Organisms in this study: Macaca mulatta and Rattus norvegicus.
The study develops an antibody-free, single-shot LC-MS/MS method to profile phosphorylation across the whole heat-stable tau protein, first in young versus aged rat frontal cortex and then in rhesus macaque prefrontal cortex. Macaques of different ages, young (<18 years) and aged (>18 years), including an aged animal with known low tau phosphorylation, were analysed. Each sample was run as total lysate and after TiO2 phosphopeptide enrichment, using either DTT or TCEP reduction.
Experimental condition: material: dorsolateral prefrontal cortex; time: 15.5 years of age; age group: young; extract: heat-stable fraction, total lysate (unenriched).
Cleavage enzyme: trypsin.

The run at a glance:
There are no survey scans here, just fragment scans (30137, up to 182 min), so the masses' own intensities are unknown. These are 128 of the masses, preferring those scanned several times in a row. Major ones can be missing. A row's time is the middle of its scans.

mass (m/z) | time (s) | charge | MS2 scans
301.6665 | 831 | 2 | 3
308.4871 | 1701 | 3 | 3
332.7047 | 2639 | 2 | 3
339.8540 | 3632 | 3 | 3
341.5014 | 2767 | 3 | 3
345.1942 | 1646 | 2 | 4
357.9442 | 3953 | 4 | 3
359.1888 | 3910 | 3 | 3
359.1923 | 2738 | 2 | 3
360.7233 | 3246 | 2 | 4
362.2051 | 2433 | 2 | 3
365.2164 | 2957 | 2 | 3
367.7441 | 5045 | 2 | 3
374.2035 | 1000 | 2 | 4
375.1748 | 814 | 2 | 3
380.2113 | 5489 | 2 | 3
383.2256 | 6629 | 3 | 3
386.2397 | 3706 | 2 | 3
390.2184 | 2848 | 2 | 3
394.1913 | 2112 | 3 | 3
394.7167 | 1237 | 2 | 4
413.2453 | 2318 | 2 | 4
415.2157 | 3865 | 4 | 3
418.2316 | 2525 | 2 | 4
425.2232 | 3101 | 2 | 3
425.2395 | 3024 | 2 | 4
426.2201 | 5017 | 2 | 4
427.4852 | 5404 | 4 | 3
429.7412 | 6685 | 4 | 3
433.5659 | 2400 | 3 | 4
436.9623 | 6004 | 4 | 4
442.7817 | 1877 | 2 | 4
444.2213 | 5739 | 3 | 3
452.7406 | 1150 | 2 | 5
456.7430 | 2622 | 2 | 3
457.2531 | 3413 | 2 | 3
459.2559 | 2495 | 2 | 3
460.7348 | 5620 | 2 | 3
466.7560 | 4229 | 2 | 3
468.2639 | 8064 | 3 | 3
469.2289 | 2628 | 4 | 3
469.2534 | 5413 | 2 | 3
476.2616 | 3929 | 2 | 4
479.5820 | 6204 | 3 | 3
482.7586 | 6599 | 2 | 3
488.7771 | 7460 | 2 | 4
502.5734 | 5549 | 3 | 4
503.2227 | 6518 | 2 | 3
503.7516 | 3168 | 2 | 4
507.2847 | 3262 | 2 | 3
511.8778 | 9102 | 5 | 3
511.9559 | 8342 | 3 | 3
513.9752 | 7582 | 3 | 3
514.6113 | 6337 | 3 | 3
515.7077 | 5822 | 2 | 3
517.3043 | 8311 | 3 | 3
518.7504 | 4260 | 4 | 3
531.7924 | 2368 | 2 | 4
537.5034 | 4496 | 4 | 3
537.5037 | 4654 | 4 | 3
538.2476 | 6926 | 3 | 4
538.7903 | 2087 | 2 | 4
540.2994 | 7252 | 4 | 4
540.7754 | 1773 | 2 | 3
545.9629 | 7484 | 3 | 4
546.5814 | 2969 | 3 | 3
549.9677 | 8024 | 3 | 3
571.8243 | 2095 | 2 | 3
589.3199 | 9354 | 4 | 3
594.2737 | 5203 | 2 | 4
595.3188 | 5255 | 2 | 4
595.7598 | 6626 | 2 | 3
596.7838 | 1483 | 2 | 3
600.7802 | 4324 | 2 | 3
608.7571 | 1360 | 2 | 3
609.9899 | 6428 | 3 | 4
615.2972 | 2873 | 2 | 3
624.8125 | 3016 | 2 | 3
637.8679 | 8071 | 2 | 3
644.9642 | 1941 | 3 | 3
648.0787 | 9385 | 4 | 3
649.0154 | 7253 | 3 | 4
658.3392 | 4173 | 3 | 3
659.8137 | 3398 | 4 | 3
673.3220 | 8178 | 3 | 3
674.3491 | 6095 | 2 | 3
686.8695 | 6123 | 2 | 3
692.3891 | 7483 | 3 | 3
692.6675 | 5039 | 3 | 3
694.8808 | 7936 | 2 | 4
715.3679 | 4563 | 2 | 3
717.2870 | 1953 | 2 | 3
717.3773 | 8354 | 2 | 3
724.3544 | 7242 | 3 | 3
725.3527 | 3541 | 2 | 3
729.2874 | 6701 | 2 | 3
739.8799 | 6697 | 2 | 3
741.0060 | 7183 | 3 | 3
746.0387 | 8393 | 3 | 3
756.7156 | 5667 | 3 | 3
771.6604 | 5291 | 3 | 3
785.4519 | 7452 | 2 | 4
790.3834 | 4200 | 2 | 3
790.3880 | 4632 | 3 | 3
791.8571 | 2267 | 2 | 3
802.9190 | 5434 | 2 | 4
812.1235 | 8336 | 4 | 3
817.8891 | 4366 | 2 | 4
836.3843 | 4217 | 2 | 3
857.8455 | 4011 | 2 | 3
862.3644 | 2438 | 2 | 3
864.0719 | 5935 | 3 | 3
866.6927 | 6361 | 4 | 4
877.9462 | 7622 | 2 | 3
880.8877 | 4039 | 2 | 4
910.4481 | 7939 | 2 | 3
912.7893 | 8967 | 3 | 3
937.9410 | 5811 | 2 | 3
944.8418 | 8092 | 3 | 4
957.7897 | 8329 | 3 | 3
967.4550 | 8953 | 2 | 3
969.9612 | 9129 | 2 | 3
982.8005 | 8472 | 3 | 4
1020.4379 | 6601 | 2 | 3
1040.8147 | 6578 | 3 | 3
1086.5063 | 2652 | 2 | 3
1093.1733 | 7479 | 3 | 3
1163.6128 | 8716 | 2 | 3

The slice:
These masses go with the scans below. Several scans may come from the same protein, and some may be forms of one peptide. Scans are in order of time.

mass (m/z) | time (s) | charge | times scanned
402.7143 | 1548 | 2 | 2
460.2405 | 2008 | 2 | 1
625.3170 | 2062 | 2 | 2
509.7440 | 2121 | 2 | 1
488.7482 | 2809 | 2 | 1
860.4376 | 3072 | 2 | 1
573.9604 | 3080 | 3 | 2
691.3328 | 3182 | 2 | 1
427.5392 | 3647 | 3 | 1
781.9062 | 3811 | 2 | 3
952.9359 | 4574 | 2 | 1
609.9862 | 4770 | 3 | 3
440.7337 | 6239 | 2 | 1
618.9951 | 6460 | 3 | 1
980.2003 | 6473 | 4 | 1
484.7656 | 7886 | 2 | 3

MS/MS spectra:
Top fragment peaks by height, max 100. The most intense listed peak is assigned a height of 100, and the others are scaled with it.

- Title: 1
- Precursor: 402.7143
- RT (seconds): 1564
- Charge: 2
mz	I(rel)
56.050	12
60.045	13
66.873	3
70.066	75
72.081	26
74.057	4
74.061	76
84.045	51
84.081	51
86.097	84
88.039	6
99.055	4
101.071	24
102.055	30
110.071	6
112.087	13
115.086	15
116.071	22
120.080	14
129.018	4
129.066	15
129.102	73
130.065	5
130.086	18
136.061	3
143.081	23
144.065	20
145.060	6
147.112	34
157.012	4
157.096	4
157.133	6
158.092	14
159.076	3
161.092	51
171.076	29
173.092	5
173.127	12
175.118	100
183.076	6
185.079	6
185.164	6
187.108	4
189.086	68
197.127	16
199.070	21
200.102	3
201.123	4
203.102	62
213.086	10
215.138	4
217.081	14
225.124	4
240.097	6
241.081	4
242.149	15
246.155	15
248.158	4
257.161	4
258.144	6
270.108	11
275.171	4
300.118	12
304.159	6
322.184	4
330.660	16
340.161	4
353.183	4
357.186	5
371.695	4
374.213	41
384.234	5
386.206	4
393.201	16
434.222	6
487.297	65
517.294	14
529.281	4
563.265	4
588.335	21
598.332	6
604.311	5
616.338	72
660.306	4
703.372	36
Candidates: {"TSEIQAR": 0.99}
Fragment annotation: 175.118 (y1) | 86.097 (imm L/I) | 74.061 (a1) | 616.338 (y5) | 189.086 (b2) | 487.297 (y4) | 161.092 (a2) | 84.045 (imm E-H2O) | 374.213 (y3) | 703.372 (y6) | 102.055 (imm E) | 171.076 (b2-H2O) | 101.071 (imm Q) | 199.070 (int(SE-H2O)) | 242.149 (int(IQ)) | 246.155 (y2) | 217.081 (int(SE)) | 158.092 (y1-NH3) | 60.045 (imm S) | 112.087 (imm R-NH3) | 300.118 (b3-H2O) | 598.332 (y5-H2O) | 357.186 (y3-NH3) | 200.102 (int(QA))

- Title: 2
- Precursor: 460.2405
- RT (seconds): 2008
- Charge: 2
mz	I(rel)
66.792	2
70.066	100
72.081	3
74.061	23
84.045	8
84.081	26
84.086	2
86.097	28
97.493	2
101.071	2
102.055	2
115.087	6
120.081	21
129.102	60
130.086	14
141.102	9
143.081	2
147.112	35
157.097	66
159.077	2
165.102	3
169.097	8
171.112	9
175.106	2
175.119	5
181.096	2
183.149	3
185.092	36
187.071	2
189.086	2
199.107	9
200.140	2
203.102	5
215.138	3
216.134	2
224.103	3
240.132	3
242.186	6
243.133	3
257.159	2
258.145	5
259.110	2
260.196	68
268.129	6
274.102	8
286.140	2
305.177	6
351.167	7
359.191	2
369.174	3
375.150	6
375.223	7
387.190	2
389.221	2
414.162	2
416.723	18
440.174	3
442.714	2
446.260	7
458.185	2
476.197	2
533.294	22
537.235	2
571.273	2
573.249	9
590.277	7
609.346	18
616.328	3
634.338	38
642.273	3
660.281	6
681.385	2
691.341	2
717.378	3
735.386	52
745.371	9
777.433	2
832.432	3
Candidates: {"SPTTSADLK": 0.99}
Fragment annotation: 70.066 (imm P) | 260.196 (y2) | 157.097 (a2) | 129.102 (y1-H2O) | 735.386 (y7) | 634.338 (y6) | 185.092 (b2) | 147.112 (y1) | 86.097 (imm L/I) | 84.081 (imm K-NH3) | 74.061 (imm T) | 533.294 (y5) | 416.723 (y8²⁺) | 130.086 (y1-NH3) | 573.249 (int(PTTSAD)) | 171.112 (int(PT-CO)) | 199.107 (int(PT)) | 274.102 (int(SAD)) | 446.260 (y4) | 375.223 (y3) | 242.186 (y2-H2O) | 268.129 (b3-H2O) | 660.281 (b7) | 375.150 (int(TSAD)) | 203.102 (int(TT)) | 258.145 (a3) | 616.328 (y6-H2O) | 642.273 (b7-H2O) | 369.174 (b4-H2O) | 717.378 (y7-H2O) | 832.432 (y8) | 175.106 (int(TT-CO)) | 159.077 (int(SA)) | 387.190 (b4) | 187.071 (int(AD)) | 359.191 (y7-H2O²⁺) | 286.140 (b3) | 181.096 (int(PT-H2O)) | 189.086 (int(TS))

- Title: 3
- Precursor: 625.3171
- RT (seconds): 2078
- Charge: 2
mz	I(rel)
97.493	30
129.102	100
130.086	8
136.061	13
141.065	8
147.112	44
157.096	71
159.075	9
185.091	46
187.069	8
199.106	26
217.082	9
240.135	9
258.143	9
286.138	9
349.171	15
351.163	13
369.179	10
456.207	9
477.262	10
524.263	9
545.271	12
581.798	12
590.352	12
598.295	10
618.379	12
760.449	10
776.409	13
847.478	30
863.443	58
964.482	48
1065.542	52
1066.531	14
Compared with scan 2, the neutral mass is about 330.15 Da heavier. Shared peaks include scan 2's b2, b3 and y1. Shifted by that mass: scan 2's y2 to 590.352 (y5 here), y4 to 776.409 (y7 here), y5 to 863.443 (y8 here), y6 to 964.482 (y9 here), y7 to 1065.542 (y10 here).
Candidates: {"SPTTSADLKSDK": 0.99}
Fragment annotation: 129.102 (y1-H2O) | 157.096 (a2) | 863.443 (y8) | 1065.542 (y10) | 964.482 (y9) | 185.091 (b2) | 147.112 (y1) | 199.106 (int(PT)) | 349.171 (y3) | 776.409 (y7) | 581.798 (y11²⁺) | 590.352 (y5) | 477.262 (y4) | 369.179 (b4-H2O) | 159.075 (int(SA)) | 524.263 (y10-H2O²⁺) | 258.143 (a3) | 286.138 (b3) | 456.207 (b5-H2O) | 187.069 (int(AD)) | 141.065 (int(SA-H2O)) | 130.086 (y1-NH3)

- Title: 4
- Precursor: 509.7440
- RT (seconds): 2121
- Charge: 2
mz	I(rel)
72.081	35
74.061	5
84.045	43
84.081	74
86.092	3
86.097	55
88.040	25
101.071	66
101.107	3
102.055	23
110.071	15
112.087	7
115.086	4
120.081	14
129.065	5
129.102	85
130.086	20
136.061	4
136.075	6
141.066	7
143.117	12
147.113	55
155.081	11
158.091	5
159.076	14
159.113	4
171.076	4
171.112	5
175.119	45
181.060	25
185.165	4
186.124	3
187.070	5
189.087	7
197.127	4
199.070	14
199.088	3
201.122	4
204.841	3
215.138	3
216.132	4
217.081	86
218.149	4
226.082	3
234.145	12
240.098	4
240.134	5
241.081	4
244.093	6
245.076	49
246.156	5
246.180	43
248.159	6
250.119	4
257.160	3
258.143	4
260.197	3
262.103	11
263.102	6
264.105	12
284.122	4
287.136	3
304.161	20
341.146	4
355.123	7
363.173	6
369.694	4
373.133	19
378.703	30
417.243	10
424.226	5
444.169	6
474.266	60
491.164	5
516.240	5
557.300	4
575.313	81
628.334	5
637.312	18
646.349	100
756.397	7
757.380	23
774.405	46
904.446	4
Candidates: {"DEQATGLER": 0.99}
Fragment annotation: 646.349 (y6) | 217.081 (a2) | 575.313 (y5) | 101.071 (imm Q) | 474.266 (y4) | 86.097 (imm L/I) | 245.076 (b2) | 774.405 (y7) | 175.119 (y1) | 84.045 (imm E-H2O) | 378.703 (y7-H2O²⁺) | 88.040 (a1) | 757.380 (y7-NH3) | 102.055 (imm E) | 304.161 (y2) | 373.133 (b3) | 159.076 (int(TG)) | 143.117 (int(GL-CO)) | 417.243 (y3) | 141.066 (int(TG-H2O)) | 112.087 (imm R-NH3) | 756.397 (y7-H2O) | 355.123 (b3-H2O) | 444.169 (b4) | 628.334 (y6-H2O) | 74.061 (imm T) | 171.112 (int(GL)) | 158.091 (y1-NH3) | 557.300 (y5-H2O) | 287.136 (y2-NH3)

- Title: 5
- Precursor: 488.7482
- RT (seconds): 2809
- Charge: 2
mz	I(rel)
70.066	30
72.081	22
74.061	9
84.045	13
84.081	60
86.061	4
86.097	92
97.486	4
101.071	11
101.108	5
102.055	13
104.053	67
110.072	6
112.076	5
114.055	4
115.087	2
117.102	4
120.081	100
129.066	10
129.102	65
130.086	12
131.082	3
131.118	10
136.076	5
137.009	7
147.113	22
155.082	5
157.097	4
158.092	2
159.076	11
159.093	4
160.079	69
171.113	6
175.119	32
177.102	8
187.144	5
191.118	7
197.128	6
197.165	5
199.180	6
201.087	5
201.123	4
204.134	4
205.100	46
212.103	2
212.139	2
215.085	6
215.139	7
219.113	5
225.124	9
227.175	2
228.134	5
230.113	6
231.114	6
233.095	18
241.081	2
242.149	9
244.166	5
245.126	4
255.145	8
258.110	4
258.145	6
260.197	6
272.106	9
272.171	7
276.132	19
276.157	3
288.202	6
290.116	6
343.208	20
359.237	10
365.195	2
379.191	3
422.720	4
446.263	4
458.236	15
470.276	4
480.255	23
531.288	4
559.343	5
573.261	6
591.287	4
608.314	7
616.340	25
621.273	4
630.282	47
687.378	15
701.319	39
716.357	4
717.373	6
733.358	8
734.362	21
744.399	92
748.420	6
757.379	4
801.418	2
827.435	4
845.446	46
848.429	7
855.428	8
Candidates: {"MTGAEQALR": 0.99}
Fragment annotation: 744.399 (y7) | 86.097 (imm L/I) | 104.053 (imm M) | 205.100 (a2) | 845.446 (y8) | 175.119 (y1) | 616.340 (y5) | 233.095 (b2) | 687.378 (y6) | 102.055 (imm E) | 84.045 (imm E-H2O) | 101.071 (imm Q) | 359.237 (y3) | 74.061 (imm T) | 272.106 (b3-H2O) | 288.202 (y2) | 290.116 (b3) | 230.113 (int(TGA)) | 215.085 (b2-H2O) | 470.276 (y4-NH3) | 258.110 (int(GAE)) | 827.435 (y8-H2O) | 212.103 (int(TGA-H2O)) | 158.092 (y1-NH3)

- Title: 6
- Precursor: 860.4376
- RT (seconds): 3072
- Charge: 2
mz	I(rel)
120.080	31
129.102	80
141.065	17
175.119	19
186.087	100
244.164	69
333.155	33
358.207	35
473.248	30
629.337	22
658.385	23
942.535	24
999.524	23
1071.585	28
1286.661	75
Candidates: {"ANFTSQETQGAVKNPK": 0.90}
Fragment annotation: 186.087 (b2) | 129.102 (y1-H2O) | 1286.661 (y12) | 244.164 (y2) | 358.207 (y3) | 333.155 (b3) | 120.080 (imm F) | 1071.585 (y10) | 942.535 (y9)

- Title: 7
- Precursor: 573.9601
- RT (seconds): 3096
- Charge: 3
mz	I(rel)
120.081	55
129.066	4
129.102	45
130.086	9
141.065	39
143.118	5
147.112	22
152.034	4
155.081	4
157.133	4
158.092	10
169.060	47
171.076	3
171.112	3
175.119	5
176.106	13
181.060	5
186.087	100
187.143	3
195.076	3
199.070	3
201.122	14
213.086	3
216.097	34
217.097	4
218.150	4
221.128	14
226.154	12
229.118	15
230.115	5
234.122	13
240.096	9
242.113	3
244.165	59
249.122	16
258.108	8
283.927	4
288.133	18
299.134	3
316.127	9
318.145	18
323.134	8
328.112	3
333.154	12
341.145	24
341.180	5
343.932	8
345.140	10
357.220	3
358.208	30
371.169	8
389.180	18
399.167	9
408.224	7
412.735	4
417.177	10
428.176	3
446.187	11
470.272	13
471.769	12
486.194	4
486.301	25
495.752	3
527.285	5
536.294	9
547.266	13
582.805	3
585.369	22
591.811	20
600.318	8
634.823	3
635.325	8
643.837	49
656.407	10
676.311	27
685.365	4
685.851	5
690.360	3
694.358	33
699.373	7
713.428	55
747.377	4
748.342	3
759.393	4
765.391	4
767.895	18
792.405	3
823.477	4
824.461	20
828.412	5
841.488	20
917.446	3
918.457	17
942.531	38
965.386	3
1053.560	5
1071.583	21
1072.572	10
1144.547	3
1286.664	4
Same neutral mass as scan 6, in a different charge state and at about the same time. Shared peaks include scan 6's b2, b3, y2, y3, y9, y10 and y12.
Candidates: {"ANFTSQETQGAVKNPK": 0.99}
Fragment annotation: 186.087 (b2) | 244.165 (y2) | 713.428 (y7) | 120.081 (imm F) | 643.837 (y12²⁺) | 169.060 (b2-NH3) | 129.102 (y1-H2O) | 942.531 (y9) | 216.097 (int(SQ)) | 694.358 (y13²⁺) | 358.208 (y3) | 486.301 (y4) | 585.369 (y5) | 147.112 (y1) | 1071.583 (y10) | 591.811 (y11-NH3²⁺) | 841.488 (y8) | 824.461 (y8-NH3) | 767.895 (y14²⁺) | 249.122 (int(FT)) | 221.128 (int(FT-CO)) | 226.154 (y2-H2O) | 471.769 (y9²⁺) | 333.154 (b3) | 446.187 (int(TSQE)) | 345.140 (int(SQE)) | 158.092 (a2) | 656.407 (y6) | 417.177 (b4-NH3) | 536.294 (y10²⁺) | 316.127 (b3-NH3) | 240.096 (int(QE-H2O)) | 130.086 (y1-NH3) | 635.325 (y12-NH3²⁺) | 258.108 (int(QE)) | 600.318 (y11²⁺) | 1053.560 (y10-H2O) | 143.118 (int(AV-CO)) | 341.180 (y3-NH3) | 527.285 (y10-H2O²⁺) | 685.851 (y13-NH3²⁺) | 1286.664 (y12) | 129.066 (int(GA)) | 412.735 (y8-NH3²⁺) | 171.112 (int(AV)) | 357.220 (y7²⁺)

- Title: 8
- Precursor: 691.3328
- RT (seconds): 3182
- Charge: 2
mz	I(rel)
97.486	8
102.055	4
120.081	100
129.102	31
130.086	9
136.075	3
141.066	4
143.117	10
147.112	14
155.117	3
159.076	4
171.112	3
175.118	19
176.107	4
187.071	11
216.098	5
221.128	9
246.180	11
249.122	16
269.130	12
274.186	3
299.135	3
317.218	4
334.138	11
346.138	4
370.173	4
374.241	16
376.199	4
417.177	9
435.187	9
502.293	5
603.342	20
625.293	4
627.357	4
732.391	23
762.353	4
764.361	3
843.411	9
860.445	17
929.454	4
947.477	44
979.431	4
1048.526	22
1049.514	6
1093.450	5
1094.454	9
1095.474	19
Candidates: {"AN[Deamidated]FTSQETQGAVK": 0.98}
Fragment annotation: 120.081 (imm F) | 947.477 (y9) | 129.102 (y1-H2O) | 732.391 (y7) | 1048.526 (y10) | 603.342 (y6) | 860.445 (y8) | 374.241 (y4) | 249.122 (int(FT)) | 147.112 (y1) | 334.138 (b3) | 246.180 (y2) | 187.071 (b2) | 143.117 (int(AV-CO)) | 435.187 (b4) | 130.086 (y1-NH3) | 843.411 (y8-NH3) | 221.128 (int(FT-CO)) | 417.177 (b4-H2O) | 216.098 (int(SQ)) | 502.293 (y5) | 929.454 (y9-H2O) | 317.218 (y3) | 159.076 (a2) | 102.055 (imm E) | 171.112 (int(AV))

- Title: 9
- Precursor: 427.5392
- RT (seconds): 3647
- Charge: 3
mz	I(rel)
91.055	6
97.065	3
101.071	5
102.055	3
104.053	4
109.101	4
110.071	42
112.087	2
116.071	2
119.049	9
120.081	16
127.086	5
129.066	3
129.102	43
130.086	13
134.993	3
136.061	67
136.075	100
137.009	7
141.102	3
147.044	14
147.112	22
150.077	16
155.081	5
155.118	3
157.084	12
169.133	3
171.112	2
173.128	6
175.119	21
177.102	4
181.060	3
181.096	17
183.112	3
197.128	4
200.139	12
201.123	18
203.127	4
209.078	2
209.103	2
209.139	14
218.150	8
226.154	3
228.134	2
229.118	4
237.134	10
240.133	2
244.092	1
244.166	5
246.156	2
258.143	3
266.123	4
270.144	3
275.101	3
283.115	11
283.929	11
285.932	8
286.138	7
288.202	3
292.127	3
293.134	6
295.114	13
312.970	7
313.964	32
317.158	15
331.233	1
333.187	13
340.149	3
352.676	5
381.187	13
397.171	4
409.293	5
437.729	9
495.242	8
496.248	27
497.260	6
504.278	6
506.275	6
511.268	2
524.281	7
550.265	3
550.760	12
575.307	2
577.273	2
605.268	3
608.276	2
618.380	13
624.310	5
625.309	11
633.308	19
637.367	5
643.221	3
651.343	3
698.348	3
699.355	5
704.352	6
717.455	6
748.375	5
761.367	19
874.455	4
Candidates: {"YQDLGAHYSAR": 0.99}
Fragment annotation: 136.075 (imm Y) | 110.071 (imm H) | 496.248 (y4) | 175.119 (y1) | 761.367 (y7) | 633.308 (y5) | 317.158 (y5²⁺) | 381.187 (y7²⁺) | 333.187 (y3) | 550.760 (y10-NH3²⁺) | 437.729 (y8²⁺) | 495.242 (y9²⁺) | 286.138 (int(DLG)) | 704.352 (y6) | 352.676 (y6²⁺) | 101.071 (imm Q) | 874.455 (y8) | 266.123 (int(GAH)) | 275.101 (b2-NH3) | 292.127 (b2) | 550.265 (y10-H2O²⁺) | 246.156 (y2) | 112.087 (imm R-NH3)

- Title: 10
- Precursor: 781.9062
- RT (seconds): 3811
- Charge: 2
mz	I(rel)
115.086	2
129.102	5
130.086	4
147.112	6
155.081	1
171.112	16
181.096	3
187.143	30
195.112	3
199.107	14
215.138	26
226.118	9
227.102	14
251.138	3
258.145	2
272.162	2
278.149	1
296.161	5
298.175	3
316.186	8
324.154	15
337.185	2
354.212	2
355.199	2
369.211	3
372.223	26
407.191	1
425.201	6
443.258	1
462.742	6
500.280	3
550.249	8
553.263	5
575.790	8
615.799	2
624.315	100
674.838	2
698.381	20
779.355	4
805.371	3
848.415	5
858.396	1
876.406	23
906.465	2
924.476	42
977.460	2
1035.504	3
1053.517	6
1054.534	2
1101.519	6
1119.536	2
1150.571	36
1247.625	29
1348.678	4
Candidates: {"TITPPEPEPTGAPQK": 0.99}
Fragment annotation: 624.315 (y12²⁺) | 924.476 (y9) | 1150.571 (y11) | 187.143 (a2) | 1247.625 (y12) | 215.138 (b2) | 372.223 (y3) | 698.381 (y7) | 171.112 (int(TP-CO)) | 324.154 (int(PPE)) | 199.107 (int(TP)) | 227.102 (int(PE)) | 226.118 (int(PQ)) | 316.186 (b3) | 575.790 (y11²⁺) | 550.249 (int(PPEPE)) | 147.112 (y1) | 425.201 (int(TPPE)) | 462.742 (y9²⁺) | 1053.517 (y10) | 553.263 (int(PEPTGA)) | 296.161 (int(TPP)) | 129.102 (y1-H2O) | 1348.678 (y13) | 130.086 (y1-NH3) | 195.112 (int(PP)) | 181.096 (int(TP-H2O)) | 1035.504 (y10-H2O) | 298.175 (b3-H2O) | 500.280 (y5) | 674.838 (y13²⁺) | 906.465 (y9-H2O) | 354.212 (y3-H2O) | 355.199 (y3-NH3) | 615.799 (y12-NH3²⁺) | 258.145 (y2-NH3) | 278.149 (int(TPP-H2O)) | 443.258 (y4)

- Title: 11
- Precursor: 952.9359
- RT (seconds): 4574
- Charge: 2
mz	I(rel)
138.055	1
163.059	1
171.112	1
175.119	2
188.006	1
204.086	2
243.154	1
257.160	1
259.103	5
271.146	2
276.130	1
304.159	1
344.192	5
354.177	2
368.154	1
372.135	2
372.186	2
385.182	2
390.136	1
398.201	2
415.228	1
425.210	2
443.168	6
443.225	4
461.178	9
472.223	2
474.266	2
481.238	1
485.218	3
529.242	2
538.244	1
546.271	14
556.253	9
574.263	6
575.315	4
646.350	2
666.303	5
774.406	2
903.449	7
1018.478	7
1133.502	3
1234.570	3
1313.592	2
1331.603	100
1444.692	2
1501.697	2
Compared with scan 4, this peptide measures about 886.38 Da heavier. Shared peaks include scan 4's y1, y2, y4, y5, y6 and y7.
Candidates: {"MASGGGIPTDDEQATGLER": 0.99}
Fragment annotation: 1331.603 (y12) | 546.271 (a7) | 461.178 (b6) | 556.253 (b7-H2O) | 903.449 (y8) | 1018.478 (y9) | 443.168 (b6-H2O) | 574.263 (b7) | 666.303 (y12²⁺) | 259.103 (int(SGGG)) | 575.315 (y5) | 1133.502 (y10) | 175.119 (y1) | 474.266 (y4) | 1313.592 (y12-H2O) | 774.406 (y7) | 646.350 (y6) | 1501.697 (y14) | 1444.692 (y13) | 304.159 (y2) | 171.112 (int(GI))

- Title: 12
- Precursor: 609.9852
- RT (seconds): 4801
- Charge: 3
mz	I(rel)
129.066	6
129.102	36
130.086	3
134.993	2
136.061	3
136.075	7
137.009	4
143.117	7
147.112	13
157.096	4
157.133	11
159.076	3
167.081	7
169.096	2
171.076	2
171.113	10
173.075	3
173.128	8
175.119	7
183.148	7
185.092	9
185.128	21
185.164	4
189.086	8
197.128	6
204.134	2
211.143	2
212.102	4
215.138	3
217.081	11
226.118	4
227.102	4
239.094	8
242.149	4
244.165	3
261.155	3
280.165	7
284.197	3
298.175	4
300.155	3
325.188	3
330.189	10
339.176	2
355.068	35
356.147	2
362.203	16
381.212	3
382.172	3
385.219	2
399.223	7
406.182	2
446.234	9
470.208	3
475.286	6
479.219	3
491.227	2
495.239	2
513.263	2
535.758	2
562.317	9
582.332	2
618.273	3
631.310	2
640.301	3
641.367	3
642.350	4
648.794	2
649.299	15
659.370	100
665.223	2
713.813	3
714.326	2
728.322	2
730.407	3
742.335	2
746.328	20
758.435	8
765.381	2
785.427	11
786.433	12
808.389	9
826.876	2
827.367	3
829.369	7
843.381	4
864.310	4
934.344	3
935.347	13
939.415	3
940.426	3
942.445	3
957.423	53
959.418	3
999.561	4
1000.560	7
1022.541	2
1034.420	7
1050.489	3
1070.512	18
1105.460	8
Candidates: {"GASGTKEDPNLVPSITNK": 0.99}
Fragment annotation: 659.370 (y6) | 957.423 (b10) | 129.102 (y1-H2O) | 746.328 (b8) | 1070.512 (b11) | 362.203 (y3) | 147.112 (y1) | 330.189 (y6²⁺) | 562.317 (y5) | 758.435 (y7) | 399.223 (int(PSIT)) | 280.165 (int(PSI-H2O)) | 129.066 (b2) | 475.286 (y4) | 298.175 (int(PSI)) | 642.350 (y6-NH3) | 843.381 (b9) | 261.155 (y2) | 940.426 (b10-H2O iso1) | 939.415 (b10-H2O) | 479.219 (b10²⁺) | 641.367 (y6-H2O) | 470.208 (b10-H2O²⁺) | 130.086 (y1-NH3) | 325.188 (int(PNL)) | 631.310 (b7) | 513.263 (int(PSITN)) | 728.322 (b8-H2O) | 535.758 (b11²⁺)

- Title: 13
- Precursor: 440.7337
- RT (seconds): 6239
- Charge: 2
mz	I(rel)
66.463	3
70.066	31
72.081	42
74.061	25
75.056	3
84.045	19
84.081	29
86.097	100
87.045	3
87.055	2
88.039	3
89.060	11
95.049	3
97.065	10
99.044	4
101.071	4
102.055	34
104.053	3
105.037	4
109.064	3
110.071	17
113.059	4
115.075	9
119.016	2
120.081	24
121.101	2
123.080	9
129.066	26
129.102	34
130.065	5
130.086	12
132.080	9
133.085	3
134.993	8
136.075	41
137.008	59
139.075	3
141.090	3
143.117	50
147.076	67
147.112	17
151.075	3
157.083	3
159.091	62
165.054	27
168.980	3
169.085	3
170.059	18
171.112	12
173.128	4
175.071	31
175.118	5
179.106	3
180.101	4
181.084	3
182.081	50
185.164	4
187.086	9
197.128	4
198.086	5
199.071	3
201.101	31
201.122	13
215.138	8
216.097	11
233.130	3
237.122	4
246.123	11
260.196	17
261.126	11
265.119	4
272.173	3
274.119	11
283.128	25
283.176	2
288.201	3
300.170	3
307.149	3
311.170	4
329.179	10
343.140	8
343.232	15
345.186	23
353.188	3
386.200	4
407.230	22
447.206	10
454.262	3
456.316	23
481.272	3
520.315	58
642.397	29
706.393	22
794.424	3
Candidates: {"SSWLM[Oxidation]LK": 0.99}
Fragment annotation: 86.097 (imm L/I) | 147.076 (a2) | 159.091 (imm W) | 520.315 (y4) | 129.102 (y1-H2O) | 175.071 (b2) | 642.397 (y5-CH4SO) | 84.081 (imm K-NH3) | 456.316 (y4-CH4SO) | 345.186 (y5-NH3²⁺) | 706.393 (y5) | 407.230 (y3) | 147.112 (y1) | 260.196 (y2) | 343.232 (y3-CH4SO) | 130.086 (y1-NH3) | 447.206 (int(WLM[Oxidation])) | 343.140 (b3-H2O) | 104.053 (imm M)

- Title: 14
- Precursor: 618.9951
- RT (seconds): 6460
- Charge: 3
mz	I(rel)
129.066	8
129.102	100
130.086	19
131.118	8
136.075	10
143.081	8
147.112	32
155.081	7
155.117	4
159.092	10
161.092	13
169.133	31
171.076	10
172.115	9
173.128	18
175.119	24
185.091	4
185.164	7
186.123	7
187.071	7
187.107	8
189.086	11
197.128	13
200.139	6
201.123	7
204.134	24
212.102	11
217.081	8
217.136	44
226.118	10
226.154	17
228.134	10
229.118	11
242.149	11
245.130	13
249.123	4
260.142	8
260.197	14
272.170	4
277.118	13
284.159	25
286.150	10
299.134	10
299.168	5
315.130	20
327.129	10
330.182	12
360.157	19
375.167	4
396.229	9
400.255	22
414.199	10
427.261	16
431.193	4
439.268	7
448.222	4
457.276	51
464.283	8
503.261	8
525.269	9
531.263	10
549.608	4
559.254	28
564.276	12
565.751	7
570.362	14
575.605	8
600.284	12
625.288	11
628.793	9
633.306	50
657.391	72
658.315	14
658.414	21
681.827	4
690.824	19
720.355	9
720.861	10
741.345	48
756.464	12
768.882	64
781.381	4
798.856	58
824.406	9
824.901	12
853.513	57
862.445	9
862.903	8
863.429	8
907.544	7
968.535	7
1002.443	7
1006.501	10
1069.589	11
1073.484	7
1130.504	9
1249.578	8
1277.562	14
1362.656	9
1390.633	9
Candidates: {"MLDAQVQTDPVSIGPVGK": 0.99}
Fragment annotation: 129.102 (y1-H2O) | 657.391 (y7) | 853.513 (y9) | 457.276 (y5) | 217.136 (a2) | 147.112 (y1) | 559.254 (b5) | 284.159 (int(PVS)) | 204.134 (y2) | 400.255 (y4) | 315.130 (int(DAQ)) | 360.157 (b3) | 130.086 (y1-NH3) | 427.261 (y9²⁺) | 570.362 (y6) | 658.315 (b6) | 245.130 (b2) | 756.464 (y8) | 1069.589 (y11) | 414.199 (int(DAQV)) | 187.107 (y2-NH3) | 968.535 (y10) | 186.123 (y2-H2O) | 1002.443 (b9) | 299.168 (int(AQV)) | 431.193 (b4)

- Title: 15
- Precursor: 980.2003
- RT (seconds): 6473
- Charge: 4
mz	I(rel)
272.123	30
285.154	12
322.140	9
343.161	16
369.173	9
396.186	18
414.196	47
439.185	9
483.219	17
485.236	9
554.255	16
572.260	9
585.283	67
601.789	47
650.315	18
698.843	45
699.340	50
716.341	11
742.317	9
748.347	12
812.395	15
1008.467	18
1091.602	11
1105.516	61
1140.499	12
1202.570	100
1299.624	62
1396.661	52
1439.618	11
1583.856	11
Candidates: {"AAEAAASAYYNPGNPHNVYM[Oxidation]PTSQPPPPPYYPPEDK": 0.90}
Fragment annotation: 1202.570 (y10) | 585.283 (y5) | 1299.624 (y11) | 1105.516 (y9) | 1396.661 (y12) | 699.340 (y12²⁺ iso1) | 601.789 (y10²⁺) | 414.196 (b5) | 698.843 (y12²⁺) | 272.123 (b3) | 396.186 (b5-H2O) | 1008.467 (y8) | 650.315 (y11²⁺) | 343.161 (b4) | 554.255 (b7-H2O) | 748.347 (y6) | 572.260 (b7) | 485.236 (b6) | 322.140 (int(SAY))

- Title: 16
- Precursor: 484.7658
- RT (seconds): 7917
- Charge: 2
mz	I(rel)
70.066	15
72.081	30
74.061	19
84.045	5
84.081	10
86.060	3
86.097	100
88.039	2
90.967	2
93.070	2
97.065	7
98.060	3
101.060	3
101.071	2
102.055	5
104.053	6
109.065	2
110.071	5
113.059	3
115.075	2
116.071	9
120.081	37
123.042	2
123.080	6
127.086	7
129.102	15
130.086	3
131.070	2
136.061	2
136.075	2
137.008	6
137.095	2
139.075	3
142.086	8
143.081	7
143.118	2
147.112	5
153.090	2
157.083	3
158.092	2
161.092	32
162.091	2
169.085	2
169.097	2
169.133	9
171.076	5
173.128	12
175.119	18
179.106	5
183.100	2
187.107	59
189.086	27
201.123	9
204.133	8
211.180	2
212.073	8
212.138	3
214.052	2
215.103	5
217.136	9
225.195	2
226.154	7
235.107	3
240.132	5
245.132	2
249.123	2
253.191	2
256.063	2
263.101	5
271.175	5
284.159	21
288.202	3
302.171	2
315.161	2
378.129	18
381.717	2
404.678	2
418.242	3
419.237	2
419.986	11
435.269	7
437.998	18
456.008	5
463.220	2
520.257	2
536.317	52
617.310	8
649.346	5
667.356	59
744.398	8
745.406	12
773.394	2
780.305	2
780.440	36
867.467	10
Candidates: {"TSLMTFLR": 0.99}
Fragment annotation: 86.097 (imm L/I) | 667.356 (y5) | 536.317 (y4) | 120.081 (imm F) | 780.440 (y6) | 161.092 (a2) | 189.086 (b2) | 284.159 (b3-H2O) | 74.061 (a1) | 175.119 (y1) | 173.128 (int(SL-CO)) | 867.467 (y7) | 201.123 (int(SL)) | 217.136 (int(LM-CO)) | 435.269 (y3) | 104.053 (imm M) | 271.175 (y2-NH3) | 649.346 (y5-H2O) | 171.076 (b2-H2O) | 288.202 (y2) | 418.242 (y3-NH3) | 302.171 (b3) | 158.092 (y1-NH3) | 245.132 (int(LM)) | 249.123 (int(TF)) | 381.717 (y6-H2O²⁺)

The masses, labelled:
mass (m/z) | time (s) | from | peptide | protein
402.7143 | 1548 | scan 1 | TSEIQAR | Brain enriched myelin associated protein 1 (G7N4H9)
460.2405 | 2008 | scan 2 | SPTTSADLK | Brain enriched myelin associated protein 1 (G7N4H9)
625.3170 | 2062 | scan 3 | SPTTSADLKSDK | Brain enriched myelin associated protein 1 (G7N4H9)
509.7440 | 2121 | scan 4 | DEQATGLER | Cytochrome c oxidase subunit 5B, mitochondrial (A0A5F8A157)
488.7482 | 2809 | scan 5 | MTGAEQALR | LAMB2
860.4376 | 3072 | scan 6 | ANFTSQETQGAVKNPK | Brain enriched myelin associated protein 1 (G7N4H9)
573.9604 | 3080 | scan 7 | ANFTSQETQGAVKNPK | Brain enriched myelin associated protein 1 (G7N4H9)
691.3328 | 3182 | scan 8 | AN[Deamidated]FTSQETQGAVK | Brain enriched myelin associated protein 1 (G7N4H9)
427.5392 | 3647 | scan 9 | YQDLGAHYSAR | NDUFB10
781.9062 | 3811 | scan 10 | TITPPEPEPTGAPQK | Brain enriched myelin associated protein 1 (G7N4H9)
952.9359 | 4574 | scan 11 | MASGGGIPTDDEQATGLER | Cytochrome c oxidase subunit 5B, mitochondrial (A0A5F8A157)
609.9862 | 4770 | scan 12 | GASGTKEDPNLVPSITNK | Cytochrome c oxidase subunit 5B, mitochondrial (A0A5F8A157)
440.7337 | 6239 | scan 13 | SSWLM[Oxidation]LK | ABLIM2
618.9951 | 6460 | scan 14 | MLDAQVQTDPVSIGPVGK | Brain enriched myelin associated protein 1 (G7N4H9)
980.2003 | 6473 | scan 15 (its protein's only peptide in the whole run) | AAEAAASAYYNPGNPHNVYM[Oxidation]PTSQPPPPPYYPPEDK | Wbp2 (rests on one peptide)
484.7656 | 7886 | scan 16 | TSLMTFLR | Brain enriched myelin associated protein 1 (G7N4H9)

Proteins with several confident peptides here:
- Scans 1, 2, 3, 6, 7, 8, 10, 14 and 16: 8 peptides of Brain enriched myelin associated protein 1 (EGK_02280, G7N4H9). These scans cover residues 325-331, 359-386, 472-479, 489-503 and 574-591 of its 614 residues.
- Scans 4, 11 and 12: 3 peptides of Cytochrome c oxidase subunit 5B, mitochondrial (LOC707227, A0A5F8A157). These scans cover residues 84-102 and 122-139 of its 182 residues.